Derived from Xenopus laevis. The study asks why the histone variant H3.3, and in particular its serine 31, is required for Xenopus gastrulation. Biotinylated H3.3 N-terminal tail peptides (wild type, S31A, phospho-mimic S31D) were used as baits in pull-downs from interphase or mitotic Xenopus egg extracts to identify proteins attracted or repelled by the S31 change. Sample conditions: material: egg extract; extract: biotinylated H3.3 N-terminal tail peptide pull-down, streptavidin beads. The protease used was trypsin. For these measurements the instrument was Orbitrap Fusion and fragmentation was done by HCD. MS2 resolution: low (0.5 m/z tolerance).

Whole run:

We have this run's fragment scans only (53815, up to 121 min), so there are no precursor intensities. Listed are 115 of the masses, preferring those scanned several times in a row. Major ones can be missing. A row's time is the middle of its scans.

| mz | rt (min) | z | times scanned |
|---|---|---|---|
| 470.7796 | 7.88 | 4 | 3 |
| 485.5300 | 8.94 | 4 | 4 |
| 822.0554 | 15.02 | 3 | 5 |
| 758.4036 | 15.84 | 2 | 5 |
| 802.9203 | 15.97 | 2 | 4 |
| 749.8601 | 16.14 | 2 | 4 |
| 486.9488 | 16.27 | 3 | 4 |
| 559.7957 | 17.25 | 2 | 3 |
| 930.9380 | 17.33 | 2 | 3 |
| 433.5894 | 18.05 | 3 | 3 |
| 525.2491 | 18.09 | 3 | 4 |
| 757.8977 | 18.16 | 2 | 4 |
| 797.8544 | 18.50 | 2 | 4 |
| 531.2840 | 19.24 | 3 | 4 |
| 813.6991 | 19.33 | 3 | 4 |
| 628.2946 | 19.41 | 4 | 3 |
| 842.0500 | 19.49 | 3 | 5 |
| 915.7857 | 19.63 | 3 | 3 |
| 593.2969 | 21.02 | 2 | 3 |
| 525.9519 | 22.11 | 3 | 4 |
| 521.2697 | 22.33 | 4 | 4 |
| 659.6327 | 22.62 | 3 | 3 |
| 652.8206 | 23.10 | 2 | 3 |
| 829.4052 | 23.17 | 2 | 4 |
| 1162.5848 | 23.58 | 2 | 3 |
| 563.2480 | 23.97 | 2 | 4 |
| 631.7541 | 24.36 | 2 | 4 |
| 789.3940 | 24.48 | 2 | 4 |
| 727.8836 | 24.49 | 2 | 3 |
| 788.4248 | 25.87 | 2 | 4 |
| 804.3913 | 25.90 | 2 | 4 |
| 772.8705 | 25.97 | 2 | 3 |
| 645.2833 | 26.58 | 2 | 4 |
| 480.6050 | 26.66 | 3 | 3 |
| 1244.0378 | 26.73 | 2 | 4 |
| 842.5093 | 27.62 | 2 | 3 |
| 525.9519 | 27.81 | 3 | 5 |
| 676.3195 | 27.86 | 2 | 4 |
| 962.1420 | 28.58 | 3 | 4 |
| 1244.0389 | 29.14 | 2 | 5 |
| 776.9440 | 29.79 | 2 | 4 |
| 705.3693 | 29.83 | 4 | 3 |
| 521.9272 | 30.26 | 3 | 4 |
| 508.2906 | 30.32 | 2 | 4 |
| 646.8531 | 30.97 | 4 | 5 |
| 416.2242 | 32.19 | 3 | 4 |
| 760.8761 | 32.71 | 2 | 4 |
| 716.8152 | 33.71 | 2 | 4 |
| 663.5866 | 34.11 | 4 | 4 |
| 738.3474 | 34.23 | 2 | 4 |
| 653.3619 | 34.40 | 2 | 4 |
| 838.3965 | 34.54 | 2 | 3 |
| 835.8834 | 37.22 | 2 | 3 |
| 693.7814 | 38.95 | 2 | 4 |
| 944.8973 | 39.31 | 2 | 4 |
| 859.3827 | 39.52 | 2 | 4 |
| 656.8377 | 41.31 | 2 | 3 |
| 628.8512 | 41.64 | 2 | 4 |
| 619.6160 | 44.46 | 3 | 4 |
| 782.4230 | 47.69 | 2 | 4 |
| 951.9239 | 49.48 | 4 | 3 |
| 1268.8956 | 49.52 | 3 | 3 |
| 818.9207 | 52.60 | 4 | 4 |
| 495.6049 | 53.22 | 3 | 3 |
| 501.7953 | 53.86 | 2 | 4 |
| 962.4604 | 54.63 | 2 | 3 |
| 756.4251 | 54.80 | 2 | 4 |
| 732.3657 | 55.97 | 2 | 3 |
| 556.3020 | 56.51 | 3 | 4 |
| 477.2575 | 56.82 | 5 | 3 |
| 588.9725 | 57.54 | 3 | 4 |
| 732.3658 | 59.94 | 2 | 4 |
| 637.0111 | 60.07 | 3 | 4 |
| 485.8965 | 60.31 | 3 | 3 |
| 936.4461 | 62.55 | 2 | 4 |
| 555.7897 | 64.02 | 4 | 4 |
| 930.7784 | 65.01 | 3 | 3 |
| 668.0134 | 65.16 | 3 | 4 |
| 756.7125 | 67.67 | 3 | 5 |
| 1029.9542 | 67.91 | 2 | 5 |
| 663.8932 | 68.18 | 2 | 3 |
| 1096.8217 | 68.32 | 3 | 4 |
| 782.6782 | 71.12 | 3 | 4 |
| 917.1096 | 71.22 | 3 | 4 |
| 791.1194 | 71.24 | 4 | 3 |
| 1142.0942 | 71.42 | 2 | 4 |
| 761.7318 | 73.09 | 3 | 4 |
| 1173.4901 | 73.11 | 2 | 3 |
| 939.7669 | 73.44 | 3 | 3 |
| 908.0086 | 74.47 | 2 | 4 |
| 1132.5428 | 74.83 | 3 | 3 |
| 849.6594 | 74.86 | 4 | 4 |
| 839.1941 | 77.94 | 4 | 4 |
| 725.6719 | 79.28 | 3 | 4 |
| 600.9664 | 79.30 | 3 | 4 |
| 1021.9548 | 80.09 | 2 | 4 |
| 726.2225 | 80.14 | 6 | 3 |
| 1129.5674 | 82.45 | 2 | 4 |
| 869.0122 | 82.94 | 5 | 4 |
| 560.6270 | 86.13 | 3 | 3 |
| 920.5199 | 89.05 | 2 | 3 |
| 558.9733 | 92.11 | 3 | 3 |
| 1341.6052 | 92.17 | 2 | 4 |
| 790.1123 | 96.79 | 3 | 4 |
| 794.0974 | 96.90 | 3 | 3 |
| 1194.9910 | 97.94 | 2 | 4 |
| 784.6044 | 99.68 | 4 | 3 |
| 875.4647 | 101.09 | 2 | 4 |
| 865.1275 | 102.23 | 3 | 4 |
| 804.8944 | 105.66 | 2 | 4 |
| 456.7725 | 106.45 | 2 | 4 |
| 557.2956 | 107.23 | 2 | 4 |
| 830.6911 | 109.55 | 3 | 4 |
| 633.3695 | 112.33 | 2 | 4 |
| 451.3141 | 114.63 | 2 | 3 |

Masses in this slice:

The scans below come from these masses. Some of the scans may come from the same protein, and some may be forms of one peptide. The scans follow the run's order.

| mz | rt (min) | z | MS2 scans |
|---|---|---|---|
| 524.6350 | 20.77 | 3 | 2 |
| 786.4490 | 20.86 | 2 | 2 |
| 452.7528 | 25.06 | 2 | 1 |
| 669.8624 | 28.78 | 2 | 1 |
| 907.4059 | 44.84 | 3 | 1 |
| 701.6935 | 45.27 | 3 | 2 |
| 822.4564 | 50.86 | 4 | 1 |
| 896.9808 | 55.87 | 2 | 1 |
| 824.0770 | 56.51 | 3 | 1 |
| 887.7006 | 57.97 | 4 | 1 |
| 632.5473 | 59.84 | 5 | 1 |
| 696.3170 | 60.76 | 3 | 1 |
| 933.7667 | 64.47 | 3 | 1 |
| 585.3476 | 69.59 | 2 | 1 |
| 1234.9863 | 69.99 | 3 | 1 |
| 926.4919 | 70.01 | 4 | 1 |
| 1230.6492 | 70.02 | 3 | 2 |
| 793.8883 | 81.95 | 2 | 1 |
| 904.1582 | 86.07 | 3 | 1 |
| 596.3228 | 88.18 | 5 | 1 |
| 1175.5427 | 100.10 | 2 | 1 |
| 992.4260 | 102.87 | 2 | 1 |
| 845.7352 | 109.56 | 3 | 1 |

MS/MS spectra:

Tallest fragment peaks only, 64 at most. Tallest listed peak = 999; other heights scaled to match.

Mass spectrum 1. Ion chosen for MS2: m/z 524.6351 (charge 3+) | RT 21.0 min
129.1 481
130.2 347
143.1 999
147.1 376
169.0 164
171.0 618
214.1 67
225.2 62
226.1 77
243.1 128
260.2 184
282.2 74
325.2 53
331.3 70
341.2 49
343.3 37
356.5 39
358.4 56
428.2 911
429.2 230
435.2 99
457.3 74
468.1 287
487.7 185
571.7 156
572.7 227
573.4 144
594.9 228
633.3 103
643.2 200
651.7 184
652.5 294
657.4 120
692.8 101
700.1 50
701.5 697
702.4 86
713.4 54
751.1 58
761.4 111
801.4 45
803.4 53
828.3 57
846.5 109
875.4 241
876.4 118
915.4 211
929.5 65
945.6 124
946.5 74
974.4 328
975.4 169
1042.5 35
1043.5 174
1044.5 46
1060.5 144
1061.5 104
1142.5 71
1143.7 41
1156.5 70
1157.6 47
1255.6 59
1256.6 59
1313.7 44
What it could be:
#1 AVVNKDVFRDPALK: 99%
From: 60S ribosomal protein L27 (rpl27.L, A0A1L8ETY8)
Peak assignments:
mz,ion
143.1,a2
428.2,y4
701.5,y12^2
171.0,b2
129.1,y1-H2O
147.1,y1
468.1,y12^3
429.2,y4 iso1
594.9,y10^2
572.7,b10^2
260.2,y2
651.7,y11^2
1043.5,y9-NH3
1060.5,y9
243.1,y2-NH3
945.6,y8
846.5,y7
1061.5,y9 iso1
692.8,y12-NH3^2 or y12-H2O^2
435.2,y11^3
946.5,y8 iso1
331.3,y3
751.1,y13^2
828.3,y7-H2O
713.4,b13^2
1044.5,y9-NH3 iso1
1042.5,y9-H2O

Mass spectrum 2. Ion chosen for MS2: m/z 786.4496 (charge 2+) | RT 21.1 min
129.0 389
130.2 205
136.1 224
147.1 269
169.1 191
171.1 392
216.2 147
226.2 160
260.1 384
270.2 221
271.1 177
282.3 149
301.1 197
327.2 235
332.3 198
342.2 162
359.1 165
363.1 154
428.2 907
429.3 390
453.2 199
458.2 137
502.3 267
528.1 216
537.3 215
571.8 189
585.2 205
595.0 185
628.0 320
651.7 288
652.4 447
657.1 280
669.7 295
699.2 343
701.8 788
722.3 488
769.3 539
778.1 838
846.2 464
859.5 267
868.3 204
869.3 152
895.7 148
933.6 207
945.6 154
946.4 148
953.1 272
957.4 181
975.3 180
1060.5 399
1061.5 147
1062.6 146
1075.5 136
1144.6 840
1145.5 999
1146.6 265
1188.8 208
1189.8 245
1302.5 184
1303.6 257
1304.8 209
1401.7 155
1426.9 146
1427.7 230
The same neutral mass as scan 1, in a different charge state and at about the same time. The peaks in common include that scan's y1, y2, y4, y7, y8, y9, y10^2 and y12^2.
What it could be:
#1 AVVNKDVFRDPALK: 99%
From: 60S ribosomal protein L27 (rpl27.L, A0A1L8ETY8)
Peak assignments:
mz,ion
428.2,y4
1144.6,b10
701.8,y12^2
846.2,y7
1060.5,y9
171.1,b2
129.0,y1-H2O
260.1,y2
699.2,y6
147.1,y1
270.2,b3
1188.8,y10
595.0,y10^2
1302.5,y11
1401.7,y12
945.6,y8
1061.5,y9 iso1

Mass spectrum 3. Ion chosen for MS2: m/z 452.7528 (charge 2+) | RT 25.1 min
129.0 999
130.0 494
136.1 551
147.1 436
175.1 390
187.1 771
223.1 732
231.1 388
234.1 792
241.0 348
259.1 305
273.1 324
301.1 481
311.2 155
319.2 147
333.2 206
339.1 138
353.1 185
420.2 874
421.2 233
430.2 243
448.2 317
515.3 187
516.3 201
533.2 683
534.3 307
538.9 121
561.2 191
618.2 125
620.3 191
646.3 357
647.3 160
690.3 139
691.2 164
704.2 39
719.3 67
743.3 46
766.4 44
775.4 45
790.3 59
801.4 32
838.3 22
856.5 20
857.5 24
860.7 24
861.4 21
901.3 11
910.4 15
What it could be:
#1 EEILSVSK: 99%
From: Proliferation-associated SNF2-like protein (XELAEV_18034801mg, A0A974HBG5)
Peak assignments:
mz,ion
129.0,y1-H2O
420.2,y4
234.1,y2
533.2,y5
147.1,y1
231.1,a2
646.3,y6
241.0,b2-H2O
534.3,y5 iso1
259.1,b2
421.2,y4 iso1
333.2,y3
516.3,y5-NH3
515.3,y5-H2O
647.3,y6 iso1
775.4,y7

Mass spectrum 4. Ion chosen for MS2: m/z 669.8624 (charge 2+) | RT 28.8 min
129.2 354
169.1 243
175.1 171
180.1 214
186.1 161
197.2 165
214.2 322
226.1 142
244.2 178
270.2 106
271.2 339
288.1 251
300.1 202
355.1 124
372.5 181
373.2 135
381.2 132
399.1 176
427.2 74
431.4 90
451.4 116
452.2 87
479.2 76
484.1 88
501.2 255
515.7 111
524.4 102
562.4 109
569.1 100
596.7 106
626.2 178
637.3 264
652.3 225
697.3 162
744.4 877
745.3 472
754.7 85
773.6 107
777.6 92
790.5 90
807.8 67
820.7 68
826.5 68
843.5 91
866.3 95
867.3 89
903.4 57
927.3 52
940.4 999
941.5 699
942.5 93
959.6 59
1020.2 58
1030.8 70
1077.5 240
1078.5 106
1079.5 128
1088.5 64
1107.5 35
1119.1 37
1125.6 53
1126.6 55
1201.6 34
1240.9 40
What it could be:
#1 VNGQPVPFQQPK: 99%
From: Proliferation-associated SNF2-like protein (XELAEV_18034801mg, A0A974HBG5)
Peak assignments:
mz,ion
940.4,y8
744.4,y6
941.5,y8 iso1
745.3,y6 iso1
129.2,y1-H2O
271.2,b3
214.2,b2
1077.5,b10-H2O
244.2,y2
399.1,b4
197.2,b2-NH3
186.1,a2
226.1,y2-H2O
381.2,b4-H2O
1078.5,b10-H2O iso1
843.5,y7
479.2,b5-NH3
826.5,y7-NH3
1125.6,y10

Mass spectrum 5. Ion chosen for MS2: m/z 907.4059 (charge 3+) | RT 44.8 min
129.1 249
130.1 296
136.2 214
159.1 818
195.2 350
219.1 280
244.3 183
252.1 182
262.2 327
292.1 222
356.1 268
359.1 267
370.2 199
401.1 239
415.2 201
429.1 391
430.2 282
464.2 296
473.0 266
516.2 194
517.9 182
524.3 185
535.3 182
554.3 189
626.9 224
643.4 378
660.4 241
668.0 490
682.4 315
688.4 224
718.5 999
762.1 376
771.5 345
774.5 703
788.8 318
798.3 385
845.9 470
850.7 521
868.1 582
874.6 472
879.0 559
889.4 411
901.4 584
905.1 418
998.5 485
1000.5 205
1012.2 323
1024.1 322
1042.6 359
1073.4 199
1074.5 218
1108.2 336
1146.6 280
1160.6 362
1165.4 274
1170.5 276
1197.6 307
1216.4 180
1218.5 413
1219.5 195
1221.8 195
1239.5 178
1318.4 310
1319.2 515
What it could be: unassigned

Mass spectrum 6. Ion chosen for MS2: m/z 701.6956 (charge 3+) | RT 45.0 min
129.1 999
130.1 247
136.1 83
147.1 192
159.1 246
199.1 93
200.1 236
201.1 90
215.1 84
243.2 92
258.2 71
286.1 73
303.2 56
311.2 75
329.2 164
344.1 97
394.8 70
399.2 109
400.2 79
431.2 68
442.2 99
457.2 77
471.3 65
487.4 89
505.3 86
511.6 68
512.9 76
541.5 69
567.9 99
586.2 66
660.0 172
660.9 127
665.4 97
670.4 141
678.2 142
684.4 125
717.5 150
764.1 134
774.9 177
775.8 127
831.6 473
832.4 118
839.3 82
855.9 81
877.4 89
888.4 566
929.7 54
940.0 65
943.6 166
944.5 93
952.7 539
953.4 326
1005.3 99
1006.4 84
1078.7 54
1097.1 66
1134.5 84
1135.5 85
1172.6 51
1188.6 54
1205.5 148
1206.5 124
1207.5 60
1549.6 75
What it could be:
#1 AKELIDDIAEQSERGPGFK: 99%
From: RNA helicase (ddx43.L, A0A8J1KNZ3)
Peak assignments:
mz,ion
129.1,y1-H2O
888.4,y16^2
952.7,y17^2
831.6,y15^2
200.1,b2
147.1,y1
774.9,y14^2
660.0,y12^2
943.6,y17-H2O^2
329.2,b3
717.5,y13^2
1205.5,y11
678.2,y18^3
670.4,b6
1206.5,y11 iso1
1005.3,y9
442.2,b4
567.9,y10^2
877.4,y8 or b16^2
505.3,y5
1134.5,y10
311.2,b3-H2O
431.2,y4-NH3
1188.6,y11-NH3

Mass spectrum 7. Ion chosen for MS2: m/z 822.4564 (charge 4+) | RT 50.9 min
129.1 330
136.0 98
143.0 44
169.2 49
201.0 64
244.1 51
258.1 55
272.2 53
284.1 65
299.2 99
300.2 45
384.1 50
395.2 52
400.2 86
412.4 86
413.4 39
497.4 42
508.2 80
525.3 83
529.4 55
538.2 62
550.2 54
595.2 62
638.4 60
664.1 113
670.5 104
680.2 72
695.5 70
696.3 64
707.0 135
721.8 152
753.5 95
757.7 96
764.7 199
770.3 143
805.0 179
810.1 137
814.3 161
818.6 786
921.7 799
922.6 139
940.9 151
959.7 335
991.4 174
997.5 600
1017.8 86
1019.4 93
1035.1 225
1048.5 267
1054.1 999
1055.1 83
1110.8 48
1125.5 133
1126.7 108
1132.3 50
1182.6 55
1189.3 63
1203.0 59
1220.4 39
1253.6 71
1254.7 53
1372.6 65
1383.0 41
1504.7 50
What it could be:
#1 KGIIIPERETLFNSLANHQEIINQQRPK: 99%
From: Nuclear pore complex protein Nup214 (nup214.L, Q9PVZ2)
Peak assignments:
mz,ion
921.7,y23^3
129.1,y1-H2O
764.7,b20^3
770.3,y6
1125.5,y9
1126.7,y9 iso1
299.2,b3
1019.4,b9-NH3 or y17^2
400.2,y3
1017.8,b18^2
412.4,b4
525.3,b5
508.2,b5-NH3
1253.6,y10
1254.7,y10 iso1
395.2,b4-NH3
244.1,y2
1504.7,y12

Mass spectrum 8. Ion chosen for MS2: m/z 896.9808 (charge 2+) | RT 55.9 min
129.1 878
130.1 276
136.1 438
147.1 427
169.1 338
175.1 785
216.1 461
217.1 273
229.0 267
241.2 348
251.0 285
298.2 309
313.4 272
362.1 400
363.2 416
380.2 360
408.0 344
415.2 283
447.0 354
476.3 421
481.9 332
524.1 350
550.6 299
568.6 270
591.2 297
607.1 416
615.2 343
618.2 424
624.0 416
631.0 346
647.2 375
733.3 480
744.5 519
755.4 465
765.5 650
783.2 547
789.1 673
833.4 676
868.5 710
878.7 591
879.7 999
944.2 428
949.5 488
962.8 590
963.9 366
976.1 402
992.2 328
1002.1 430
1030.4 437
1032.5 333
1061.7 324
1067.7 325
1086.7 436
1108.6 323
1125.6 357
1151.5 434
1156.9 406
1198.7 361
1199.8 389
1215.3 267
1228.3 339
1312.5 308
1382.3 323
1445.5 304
What it could be: no peptide assigned

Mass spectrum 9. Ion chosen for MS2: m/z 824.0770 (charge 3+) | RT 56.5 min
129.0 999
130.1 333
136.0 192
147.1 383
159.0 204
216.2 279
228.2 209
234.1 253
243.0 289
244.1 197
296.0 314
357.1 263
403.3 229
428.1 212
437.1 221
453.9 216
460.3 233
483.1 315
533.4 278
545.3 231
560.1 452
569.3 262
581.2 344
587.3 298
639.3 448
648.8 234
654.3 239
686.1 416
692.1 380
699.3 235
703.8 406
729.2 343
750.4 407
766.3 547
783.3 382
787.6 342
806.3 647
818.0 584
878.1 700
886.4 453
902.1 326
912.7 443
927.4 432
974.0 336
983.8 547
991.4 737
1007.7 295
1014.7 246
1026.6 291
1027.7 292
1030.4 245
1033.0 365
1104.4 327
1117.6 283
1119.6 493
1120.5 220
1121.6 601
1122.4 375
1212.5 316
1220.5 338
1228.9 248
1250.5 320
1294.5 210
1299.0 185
Against scan 3, this peptide measures about 1565.72 Da heavier. The peaks in common include that scan's y1, y2 and y5.
What it could be:
#1 REENYNISDVMSKEEILSVSK: 99%
From: Proliferation-associated SNF2-like protein (XELAEV_18034801mg, A0A974HBG5)
Peak assignments:
mz,ion
129.0,a1 or y1-H2O
806.3,b6
1121.6,b9
1119.6,y10
686.1,y18^3
147.1,y1
692.1,b5
1122.4,b9 iso1
729.2,y19^3
1220.5,b10
1250.5,y11
533.4,y5
234.1,y2
1014.7,y9-H2O
460.3,b7^2
1120.5,y10 iso1
136.0,imm Y

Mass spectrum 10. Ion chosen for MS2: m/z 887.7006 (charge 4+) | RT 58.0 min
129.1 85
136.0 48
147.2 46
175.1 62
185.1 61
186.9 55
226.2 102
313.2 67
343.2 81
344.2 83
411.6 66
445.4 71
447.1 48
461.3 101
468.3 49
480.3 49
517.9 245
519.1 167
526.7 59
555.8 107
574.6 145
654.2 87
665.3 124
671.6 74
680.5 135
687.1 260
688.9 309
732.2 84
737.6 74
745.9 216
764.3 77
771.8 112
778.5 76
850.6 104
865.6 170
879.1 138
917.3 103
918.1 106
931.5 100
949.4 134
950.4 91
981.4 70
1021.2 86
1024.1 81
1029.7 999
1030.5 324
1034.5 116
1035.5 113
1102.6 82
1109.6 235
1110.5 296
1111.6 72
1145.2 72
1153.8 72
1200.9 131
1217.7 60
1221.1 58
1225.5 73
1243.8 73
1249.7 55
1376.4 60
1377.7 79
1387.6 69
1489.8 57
What it could be:
#1 KPGYHAPVALLNDIPQSTEQYDPFAEHRPQK as its M+1 isotope: 98%
From: Splicing factor 3B subunit 1 (sf3b1, O57683)
Peak assignments:
mz,ion
1029.7,y17^2
688.9,b13^2
517.9,b10^2
1109.6,y9
745.9,b14^2
865.6,y7
574.6,b11^2
1200.9,y20^2
665.3,y5
1034.5,b10 or y27^3
850.6,b8
917.3,y15^2
226.2,b2
461.3,b9^2
654.2,b6
129.1,y1-H2O
1243.8,b12-H2O
1387.6,y11
1489.8,b14
136.0,imm Y
147.2,y1

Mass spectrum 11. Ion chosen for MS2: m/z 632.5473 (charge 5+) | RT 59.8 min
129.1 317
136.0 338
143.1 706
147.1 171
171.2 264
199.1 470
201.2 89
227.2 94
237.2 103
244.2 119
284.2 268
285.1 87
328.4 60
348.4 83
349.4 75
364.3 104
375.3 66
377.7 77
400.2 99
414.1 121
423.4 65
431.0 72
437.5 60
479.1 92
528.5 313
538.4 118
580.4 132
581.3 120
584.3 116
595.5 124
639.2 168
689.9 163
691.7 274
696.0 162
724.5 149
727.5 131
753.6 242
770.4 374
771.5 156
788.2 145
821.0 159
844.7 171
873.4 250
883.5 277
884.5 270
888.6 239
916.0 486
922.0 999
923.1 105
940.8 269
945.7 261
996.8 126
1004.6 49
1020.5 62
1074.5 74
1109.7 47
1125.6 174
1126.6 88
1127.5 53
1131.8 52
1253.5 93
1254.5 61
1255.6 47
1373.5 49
Relative to scan 7, the neutral mass is about 128.10 Da lighter. Recurring here: that scan's y2, y3, y6, y9, y10 and y23^3. Moved by the same mass: scan 7's b3 to 171.2 (b2 here), b4 to 284.2 (b3 here).
What it could be:
#1 GIIIPERETLFNSLANHQEIINQQRPK: 99%
From: Nuclear pore complex protein Nup214 (nup214.L, Q9PVZ2)
Peak assignments:
mz,ion
922.0,y23^3
143.1,a2
199.1,b4^2
770.4,y6
129.1,y1-H2O
528.5,y4
883.5,y7
284.2,b3
171.2,b2
945.7,y16^2
888.6,y15^2
1125.6,y9
147.1,y1
696.0,y11^2
771.5,y6 iso1
996.8,y8
244.2,y2
400.2,y3
227.2,y2-NH3
1253.5,y10
1126.6,y9 iso1
1254.5,y10 iso1

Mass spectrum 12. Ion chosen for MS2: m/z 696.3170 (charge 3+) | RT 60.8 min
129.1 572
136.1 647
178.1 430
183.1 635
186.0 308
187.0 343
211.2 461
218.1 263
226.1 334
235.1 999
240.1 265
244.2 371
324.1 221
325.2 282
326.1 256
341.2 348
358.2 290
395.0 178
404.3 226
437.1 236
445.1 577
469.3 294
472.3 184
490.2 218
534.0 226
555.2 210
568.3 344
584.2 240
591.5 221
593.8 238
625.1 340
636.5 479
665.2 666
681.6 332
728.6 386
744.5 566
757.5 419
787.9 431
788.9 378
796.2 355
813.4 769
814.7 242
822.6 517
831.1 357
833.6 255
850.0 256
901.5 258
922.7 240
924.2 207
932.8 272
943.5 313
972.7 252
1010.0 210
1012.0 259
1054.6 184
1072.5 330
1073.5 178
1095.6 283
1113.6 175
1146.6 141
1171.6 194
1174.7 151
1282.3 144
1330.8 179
What it could be: no reliable match

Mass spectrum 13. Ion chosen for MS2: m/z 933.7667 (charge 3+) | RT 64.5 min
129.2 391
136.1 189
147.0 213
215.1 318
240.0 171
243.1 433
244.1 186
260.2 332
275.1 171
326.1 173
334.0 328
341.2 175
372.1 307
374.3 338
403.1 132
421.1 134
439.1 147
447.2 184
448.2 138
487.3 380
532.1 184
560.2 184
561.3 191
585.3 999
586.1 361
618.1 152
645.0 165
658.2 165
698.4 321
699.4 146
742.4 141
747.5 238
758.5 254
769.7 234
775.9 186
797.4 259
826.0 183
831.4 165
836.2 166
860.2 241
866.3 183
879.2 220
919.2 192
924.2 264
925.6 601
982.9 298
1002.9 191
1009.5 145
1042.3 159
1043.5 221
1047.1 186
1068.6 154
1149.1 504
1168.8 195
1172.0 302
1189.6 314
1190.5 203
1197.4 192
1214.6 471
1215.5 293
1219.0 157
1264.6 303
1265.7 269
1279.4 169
What it could be:
#1 LEEMGFQDMGPGDKPVSLQETYEAK: 99%
From: Septin (septin10.L, Q4KLU9)
Peak assignments:
mz,ion
925.6,y17^2
1149.1,y21^2
1214.6,y22^2
243.1,b2
129.2,y1-H2O
698.4,y19^3
215.1,a2
372.1,b3
1264.6,y11
982.9,y18^2
1265.7,y11 iso1
860.2,y16^2
747.5,y20^3
147.0,y1
136.1,imm Y
1047.1,y19^2
560.2,b5
866.3,b16^2
1279.4,y23^2
831.4,y15^2
1068.6,y9

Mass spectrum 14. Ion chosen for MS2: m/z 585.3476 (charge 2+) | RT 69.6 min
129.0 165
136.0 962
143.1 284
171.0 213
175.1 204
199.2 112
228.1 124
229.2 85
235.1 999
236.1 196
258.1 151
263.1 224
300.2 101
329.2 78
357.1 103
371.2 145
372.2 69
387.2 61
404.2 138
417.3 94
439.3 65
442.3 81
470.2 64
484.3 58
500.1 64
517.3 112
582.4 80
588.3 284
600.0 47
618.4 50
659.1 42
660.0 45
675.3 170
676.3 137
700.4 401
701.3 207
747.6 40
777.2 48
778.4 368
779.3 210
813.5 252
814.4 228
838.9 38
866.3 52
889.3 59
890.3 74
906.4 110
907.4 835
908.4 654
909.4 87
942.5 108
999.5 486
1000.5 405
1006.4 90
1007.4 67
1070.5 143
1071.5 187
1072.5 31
What it could be:
#1 VAGELIGILER: 99%
From: RNA helicase (ddx43.L, A0A8J1KNZ3)
Peak assignments:
mz,ion
999.5,y9
700.4,y6
143.1,a2
813.5,y7
171.0,b2
701.3,y6 iso1
175.1,y1
1070.5,y10
228.1,b3
942.5,y8
357.1,b4
417.3,y3
329.2,a4
500.1,y9^2
470.2,b5

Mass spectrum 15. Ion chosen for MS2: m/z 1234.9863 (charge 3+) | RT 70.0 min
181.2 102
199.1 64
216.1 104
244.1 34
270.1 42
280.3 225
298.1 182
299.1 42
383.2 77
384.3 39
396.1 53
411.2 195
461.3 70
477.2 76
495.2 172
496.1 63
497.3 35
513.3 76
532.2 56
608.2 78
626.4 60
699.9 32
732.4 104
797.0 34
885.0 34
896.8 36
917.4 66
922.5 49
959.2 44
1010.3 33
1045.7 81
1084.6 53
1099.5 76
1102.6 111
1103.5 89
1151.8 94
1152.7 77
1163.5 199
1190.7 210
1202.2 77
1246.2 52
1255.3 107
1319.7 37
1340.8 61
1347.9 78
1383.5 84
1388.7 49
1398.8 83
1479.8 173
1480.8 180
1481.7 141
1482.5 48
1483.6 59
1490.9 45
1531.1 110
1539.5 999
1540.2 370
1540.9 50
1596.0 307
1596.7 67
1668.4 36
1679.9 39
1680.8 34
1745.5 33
What it could be:
#1 SQPTVIPSQASVQPNRPFAVEAPQAPSSVSIASVQK: 90%
From: Nuclear pore complex protein Nup214 (nup214.L, Q9PVZ2)
Peak assignments:
mz,ion
1539.5,y30^2
1596.0,y31^2
1190.7,y23^2
1163.5,y34^3
495.2,b5-H2O
1102.6,y11
1531.1,y30-NH3^2
216.1,b2
732.4,y7
1103.5,y11 iso1
1383.5,y27^2
1398.8,y14
608.2,b6-H2O
1347.9,y26^2
513.3,b5
461.3,y4
199.1,b2-NH3
1340.8,b26-H2O^2
626.4,b6
532.2,y5
1084.6,y11-H2O
396.1,b4-H2O
1490.9,y29^2
1679.9,y17-H2O
885.0,y18^2
699.9,y14^2

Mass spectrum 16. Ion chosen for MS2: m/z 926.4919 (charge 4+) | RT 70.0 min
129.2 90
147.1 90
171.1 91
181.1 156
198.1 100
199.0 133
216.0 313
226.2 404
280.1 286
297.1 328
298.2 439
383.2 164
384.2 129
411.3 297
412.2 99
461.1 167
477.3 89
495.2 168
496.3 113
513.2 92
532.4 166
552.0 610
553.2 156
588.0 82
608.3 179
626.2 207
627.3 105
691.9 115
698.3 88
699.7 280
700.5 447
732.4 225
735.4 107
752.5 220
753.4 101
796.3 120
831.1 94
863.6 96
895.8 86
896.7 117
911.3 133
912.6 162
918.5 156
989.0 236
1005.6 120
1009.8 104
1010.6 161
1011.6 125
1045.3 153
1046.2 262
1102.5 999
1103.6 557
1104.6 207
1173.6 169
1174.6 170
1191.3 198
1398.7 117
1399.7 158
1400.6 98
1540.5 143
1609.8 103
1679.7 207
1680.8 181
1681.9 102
Same neutral mass as scan 15, in a different charge state and at about the same time. Recurring here: scan 15's b2, b5, b6, y4, y5, y7, y11 and y14.
What it could be:
#1 SQPTVIPSQASVQPNRPFAVEAPQAPSSVSIASVQK: 90%
From: Nuclear pore complex protein Nup214 (nup214.L, Q9PVZ2)
Peak assignments:
mz,ion
1102.5,y11
552.0,y11^2
1103.6,y11 iso1
216.0,b2
732.4,y7
626.2,b6
1679.7,y17-H2O
608.3,b6-H2O
1173.6,y12
495.2,b5-H2O
461.1,y4
532.4,y5
918.5,y9
199.0,b2-NH3
1005.6,y10
1398.7,y14
735.4,y15^2
198.1,b2-H2O
513.2,b5
147.1,y1

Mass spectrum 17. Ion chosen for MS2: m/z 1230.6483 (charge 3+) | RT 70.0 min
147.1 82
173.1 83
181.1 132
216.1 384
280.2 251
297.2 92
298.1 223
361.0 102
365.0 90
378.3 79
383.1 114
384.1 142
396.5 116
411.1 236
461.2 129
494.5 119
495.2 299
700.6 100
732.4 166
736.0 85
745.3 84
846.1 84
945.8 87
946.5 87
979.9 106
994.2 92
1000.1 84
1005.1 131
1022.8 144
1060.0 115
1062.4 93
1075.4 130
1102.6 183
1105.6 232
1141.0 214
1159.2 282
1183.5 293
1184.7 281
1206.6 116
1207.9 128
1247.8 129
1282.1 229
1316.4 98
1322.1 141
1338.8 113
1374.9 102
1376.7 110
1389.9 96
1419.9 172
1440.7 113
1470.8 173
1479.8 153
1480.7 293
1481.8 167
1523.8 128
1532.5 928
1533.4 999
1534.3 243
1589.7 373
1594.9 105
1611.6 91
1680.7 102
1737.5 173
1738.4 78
What it could be:
#1 SQPTVLPSQASVQPNRPFAVDAPQAPSSVSIASVQK as its M+1 isotope: 85%
From: a variant or close relative of Nuclear pore complex protein Nup214 (nup214.L, Q9PVZ2)
Peak assignments:
mz,ion
1532.5,y30^2
216.1,b2
495.2,b5-H2O
1183.5,y23^2
1102.6,y11
1737.5,y34^2
732.4,y7
461.2,y4
1247.8,y24^2
1440.7,y28^2
1376.7,y27^2
846.1,b16^2
1000.1,y20^2
147.1,y1

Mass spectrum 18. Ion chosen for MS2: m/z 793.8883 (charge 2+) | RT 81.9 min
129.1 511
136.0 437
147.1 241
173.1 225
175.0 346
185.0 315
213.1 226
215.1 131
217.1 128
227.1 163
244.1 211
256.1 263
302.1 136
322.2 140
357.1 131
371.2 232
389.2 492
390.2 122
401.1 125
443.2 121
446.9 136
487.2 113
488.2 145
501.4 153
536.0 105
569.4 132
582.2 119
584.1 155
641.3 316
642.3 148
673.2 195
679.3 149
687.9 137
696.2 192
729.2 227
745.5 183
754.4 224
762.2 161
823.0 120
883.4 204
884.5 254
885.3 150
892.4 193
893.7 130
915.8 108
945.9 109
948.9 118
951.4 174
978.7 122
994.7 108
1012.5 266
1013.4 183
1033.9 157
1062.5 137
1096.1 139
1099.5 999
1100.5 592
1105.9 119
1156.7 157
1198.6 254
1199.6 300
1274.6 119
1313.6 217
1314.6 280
What it could be:
#1 SSVDVSEELGYVFR: 99%
From: Uroporphyrinogen decarboxylase (XELAEV_18023077mg, A0A974HNR6)
Peak assignments:
mz,ion
1099.5,y9
1100.5,y9 iso1
389.2,b4
136.0,imm Y
175.0,b2 or y1
641.3,y5
1012.5,y8
256.1,b3-H2O
1198.6,y10
147.1,a2
371.2,b4-H2O
754.4,y6
1313.6,y11
883.4,y7
1013.4,y8 iso1
642.3,y5 iso1
488.2,b5
322.2,y2
390.2,b4 iso1

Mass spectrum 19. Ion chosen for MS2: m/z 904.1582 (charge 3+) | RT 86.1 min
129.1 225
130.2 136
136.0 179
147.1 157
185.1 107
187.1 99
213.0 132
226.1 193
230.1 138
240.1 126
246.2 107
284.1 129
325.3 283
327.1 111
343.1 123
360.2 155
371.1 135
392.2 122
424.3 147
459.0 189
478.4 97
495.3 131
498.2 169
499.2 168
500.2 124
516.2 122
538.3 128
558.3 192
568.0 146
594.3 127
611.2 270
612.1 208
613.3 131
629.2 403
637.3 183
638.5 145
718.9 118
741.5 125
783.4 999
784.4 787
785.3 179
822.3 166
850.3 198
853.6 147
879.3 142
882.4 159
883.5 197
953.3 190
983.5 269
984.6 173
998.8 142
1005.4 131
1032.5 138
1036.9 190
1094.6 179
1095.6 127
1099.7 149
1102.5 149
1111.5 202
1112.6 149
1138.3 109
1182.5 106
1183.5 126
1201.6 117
What it could be:
#1 QTASQIPAASLTESTLQTVPQVVNVK: 99%
From: Nuclear pore complex protein Nup214 (nup214.L, Q9PVZ2)
Peak assignments:
mz,ion
783.4,y7
629.2,b6
611.2,b6-H2O
983.5,y9
1111.5,y10
850.3,b9-H2O
558.3,y5
984.6,y9 iso1
498.2,b5-H2O
822.3,y15^2
882.4,y8
147.1,y1
360.2,y3
1112.6,y10 iso1
230.1,b2 or y4^2
213.0,b2-NH3
343.1,y3-NH3
516.2,b5
392.2,y7^2
246.2,y2

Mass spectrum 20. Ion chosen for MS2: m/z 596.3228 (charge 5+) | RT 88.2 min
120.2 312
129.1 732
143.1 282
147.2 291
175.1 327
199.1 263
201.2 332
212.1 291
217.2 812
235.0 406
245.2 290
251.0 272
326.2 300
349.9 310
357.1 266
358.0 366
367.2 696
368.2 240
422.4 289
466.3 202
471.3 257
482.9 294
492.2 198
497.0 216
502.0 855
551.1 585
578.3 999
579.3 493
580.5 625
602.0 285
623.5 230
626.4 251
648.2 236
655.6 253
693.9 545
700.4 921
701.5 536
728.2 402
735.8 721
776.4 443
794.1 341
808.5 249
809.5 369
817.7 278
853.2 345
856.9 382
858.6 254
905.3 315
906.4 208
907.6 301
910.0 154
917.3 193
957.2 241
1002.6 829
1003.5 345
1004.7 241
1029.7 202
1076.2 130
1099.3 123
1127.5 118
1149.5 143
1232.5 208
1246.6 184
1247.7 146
What it could be:
#1 RPIPNPVPHFEDAFLPFPEVMSALKK as its M+1 isotope: 90%
From: RNA helicase (ddx43.L, A0A8J1KNZ3)
Peak assignments:
mz,ion
578.3,b5
700.4,b12^2
1002.6,y9
129.1,a1 or y1-H2O
735.8,b13^2
367.2,b3
579.3,b5 iso1
776.4,y7
856.9,b15-H2O^2
809.5,b14^2
1003.5,y9 iso1
120.2,imm F
147.2,y1
368.2,b3 iso1
1246.6,y11
1247.7,y11 iso1
1149.5,y10

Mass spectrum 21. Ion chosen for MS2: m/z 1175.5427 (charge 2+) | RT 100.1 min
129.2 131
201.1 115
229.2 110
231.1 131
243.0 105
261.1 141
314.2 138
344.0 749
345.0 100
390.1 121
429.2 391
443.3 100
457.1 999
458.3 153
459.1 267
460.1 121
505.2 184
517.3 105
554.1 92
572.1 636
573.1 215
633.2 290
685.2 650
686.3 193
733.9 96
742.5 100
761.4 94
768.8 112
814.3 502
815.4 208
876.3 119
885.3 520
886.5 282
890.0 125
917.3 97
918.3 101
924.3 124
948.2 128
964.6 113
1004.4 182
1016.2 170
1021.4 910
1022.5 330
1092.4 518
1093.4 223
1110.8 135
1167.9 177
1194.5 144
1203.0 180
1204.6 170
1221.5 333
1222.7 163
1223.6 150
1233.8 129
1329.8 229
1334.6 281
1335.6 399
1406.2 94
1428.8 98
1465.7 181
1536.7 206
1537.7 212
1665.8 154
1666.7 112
What it could be:
#1 [Acetyl]-ADDIDIEAMLEAPYQKDENK: 99%
From: RNA-binding protein 39 (rbm39.L, A0A8J0TUF5)
Peak assignments:
mz,ion
457.1,b4
1021.4,y8
344.0,b3
685.2,b6
572.1,b5
885.3,b8
1092.4,y9
814.3,b7
429.2,a4
1221.5,y10
1022.5,y8 iso1
633.2,y5
886.5,b8 iso1
1334.6,y11
1093.4,y9 iso1
573.1,b5 iso1
1537.7,y13 iso1
815.4,b7 iso1
1536.7,y13
686.3,b6 iso1
505.2,y4
1004.4,y8-NH3 or y17^2
1465.7,y12
1016.2,b9
1665.8,y14
458.3,b4 iso1
261.1,y2
890.0,y15^2
924.3,y7
390.1,y3
201.1,a2
768.8,y13^2
1666.7,y14 iso1
243.0,y2-H2O
761.4,y6
554.1,b5-H2O

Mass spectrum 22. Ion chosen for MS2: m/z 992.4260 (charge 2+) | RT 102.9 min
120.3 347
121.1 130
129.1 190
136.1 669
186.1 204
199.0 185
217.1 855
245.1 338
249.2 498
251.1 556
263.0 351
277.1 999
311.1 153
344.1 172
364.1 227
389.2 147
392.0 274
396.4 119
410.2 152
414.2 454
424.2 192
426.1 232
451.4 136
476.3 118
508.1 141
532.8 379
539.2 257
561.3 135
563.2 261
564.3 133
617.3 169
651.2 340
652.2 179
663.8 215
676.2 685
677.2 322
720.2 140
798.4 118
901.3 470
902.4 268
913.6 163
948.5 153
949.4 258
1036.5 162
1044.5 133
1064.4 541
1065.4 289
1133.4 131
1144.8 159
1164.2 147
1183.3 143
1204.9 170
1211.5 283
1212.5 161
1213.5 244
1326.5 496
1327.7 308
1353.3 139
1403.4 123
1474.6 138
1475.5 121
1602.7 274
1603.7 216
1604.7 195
What it could be:
#1 IHYFDPQYFDFEFES: 99%
From: Eukaryotic translation initiation factor 3 subunit I (eif3i, Q66J51)
Peak assignments:
mz,ion
217.1,y2-H2O
676.2,b5
136.1,imm Y
251.1,b2
1064.4,b8
1326.5,b10
901.3,b7
414.2,b3
532.8,b8^2
120.3,imm F
677.2,b5 iso1
1327.7,b10 iso1
1065.4,b8 iso1
1211.5,y9 or b9
1602.7,b12
902.4,b7 iso1
364.1,y3-H2O
1603.7,b12 iso1
663.8,b10^2
1036.5,a8
451.4,b7^2
561.3,b4

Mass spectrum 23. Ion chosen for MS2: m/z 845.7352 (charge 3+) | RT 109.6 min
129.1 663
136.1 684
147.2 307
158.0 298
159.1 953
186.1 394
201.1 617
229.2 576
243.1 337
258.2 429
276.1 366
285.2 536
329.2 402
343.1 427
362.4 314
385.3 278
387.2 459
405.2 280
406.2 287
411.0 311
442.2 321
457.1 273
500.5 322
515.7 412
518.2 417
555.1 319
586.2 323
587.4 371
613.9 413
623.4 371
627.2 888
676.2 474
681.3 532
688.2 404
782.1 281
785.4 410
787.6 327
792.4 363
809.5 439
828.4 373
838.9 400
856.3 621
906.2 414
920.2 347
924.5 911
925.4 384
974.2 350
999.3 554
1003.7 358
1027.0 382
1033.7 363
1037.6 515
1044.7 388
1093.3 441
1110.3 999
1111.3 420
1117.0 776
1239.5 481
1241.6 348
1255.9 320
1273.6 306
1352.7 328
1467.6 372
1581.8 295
What it could be:
#1 NAVQDVNDVLDLEWDQYLEEK: 99%
From: Nuclear pore complex protein Nup214 (nup214.L, Q9PVZ2)
Peak assignments:
mz,ion
1110.3,y8
159.1,imm W
924.5,y7
627.2,b6
136.1,imm Y
129.1,y1-H2O
856.3,b8
285.2,b3
681.3,y5
1239.5,y9
809.5,y6
1111.3,y8 iso1
518.2,y4
186.1,b2
925.4,y7 iso1
1467.6,y11
276.1,y2
1352.7,y10
147.2,y1
158.0,a2
782.1,y12-H2O^2
405.2,y3
385.3,a4

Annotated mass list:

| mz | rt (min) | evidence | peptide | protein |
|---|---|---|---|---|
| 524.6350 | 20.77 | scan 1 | AVVNKDVFRDPALK | rpl27.L |
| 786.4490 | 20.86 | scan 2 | AVVNKDVFRDPALK | rpl27.L |
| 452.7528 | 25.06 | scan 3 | EEILSVSK | Proliferation-associated SNF2-like protein (A0A974HBG5) |
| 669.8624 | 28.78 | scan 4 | VNGQPVPFQQPK | Proliferation-associated SNF2-like protein (A0A974HBG5) |
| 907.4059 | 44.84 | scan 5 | unknown | - |
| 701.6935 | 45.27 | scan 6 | AKELIDDIAEQSERGPGFK | ddx43.L |
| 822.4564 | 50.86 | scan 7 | KGIIIPERETLFNSLANHQEIINQQRPK | nup214.L |
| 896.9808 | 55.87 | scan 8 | unknown | - |
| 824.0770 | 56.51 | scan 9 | REENYNISDVMSKEEILSVSK | Proliferation-associated SNF2-like protein (A0A974HBG5) |
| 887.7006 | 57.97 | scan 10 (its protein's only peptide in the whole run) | KPGYHAPVALLNDIPQSTEQYDPFAEHRPQK as its M+1 isotope | sf3b1 (rests on one peptide) |
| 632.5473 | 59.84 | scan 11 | GIIIPERETLFNSLANHQEIINQQRPK | nup214.L |
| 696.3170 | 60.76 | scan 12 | unknown | - |
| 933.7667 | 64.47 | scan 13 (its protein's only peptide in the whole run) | LEEMGFQDMGPGDKPVSLQETYEAK | septin10.L (rests on one peptide) |
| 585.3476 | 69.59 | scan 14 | VAGELIGILER | ddx43.L |
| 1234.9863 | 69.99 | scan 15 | SQPTVIPSQASVQPNRPFAVEAPQAPSSVSIASVQK | nup214.L |
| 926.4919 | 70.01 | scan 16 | SQPTVIPSQASVQPNRPFAVEAPQAPSSVSIASVQK | nup214.L |
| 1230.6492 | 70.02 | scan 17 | SQPTVLPSQASVQPNRPFAVDAPQAPSSVSIASVQK as its M+1 isotope | a variant or close relative of nup214.L |
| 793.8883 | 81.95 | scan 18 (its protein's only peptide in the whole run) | SSVDVSEELGYVFR | Uroporphyrinogen decarboxylase (A0A974HNR6) (rests on one peptide) |
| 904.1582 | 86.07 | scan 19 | QTASQIPAASLTESTLQTVPQVVNVK | nup214.L |
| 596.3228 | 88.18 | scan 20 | RPIPNPVPHFEDAFLPFPEVMSALKK as its M+1 isotope | ddx43.L |
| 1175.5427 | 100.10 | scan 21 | [Acetyl]-ADDIDIEAMLEAPYQKDENK | rbm39.L |
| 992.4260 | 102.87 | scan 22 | IHYFDPQYFDFEFES | eif3i |
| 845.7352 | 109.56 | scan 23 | NAVQDVNDVLDLEWDQYLEEK | nup214.L |

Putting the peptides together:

- Scans 3, 4 and 9: 3 peptides of Proliferation-associated SNF2-like protein (XELAEV_18034801mg, A0A974HBG5). These scans cover residues 131-151 and 203-214 of its 838 residues.
- Scans 6, 14 and 20: 3 peptides of RNA helicase (ddx43.L, A0A8J1KNZ3). These scans cover residues 148-166, 250-275 and 614-624 of its 664 residues.
- Scans 7, 11, 15, 16, 17, 19 and 23: 6 peptides of Nuclear pore complex protein Nup214 (nup214.L, Q9PVZ2) or of its close relatives.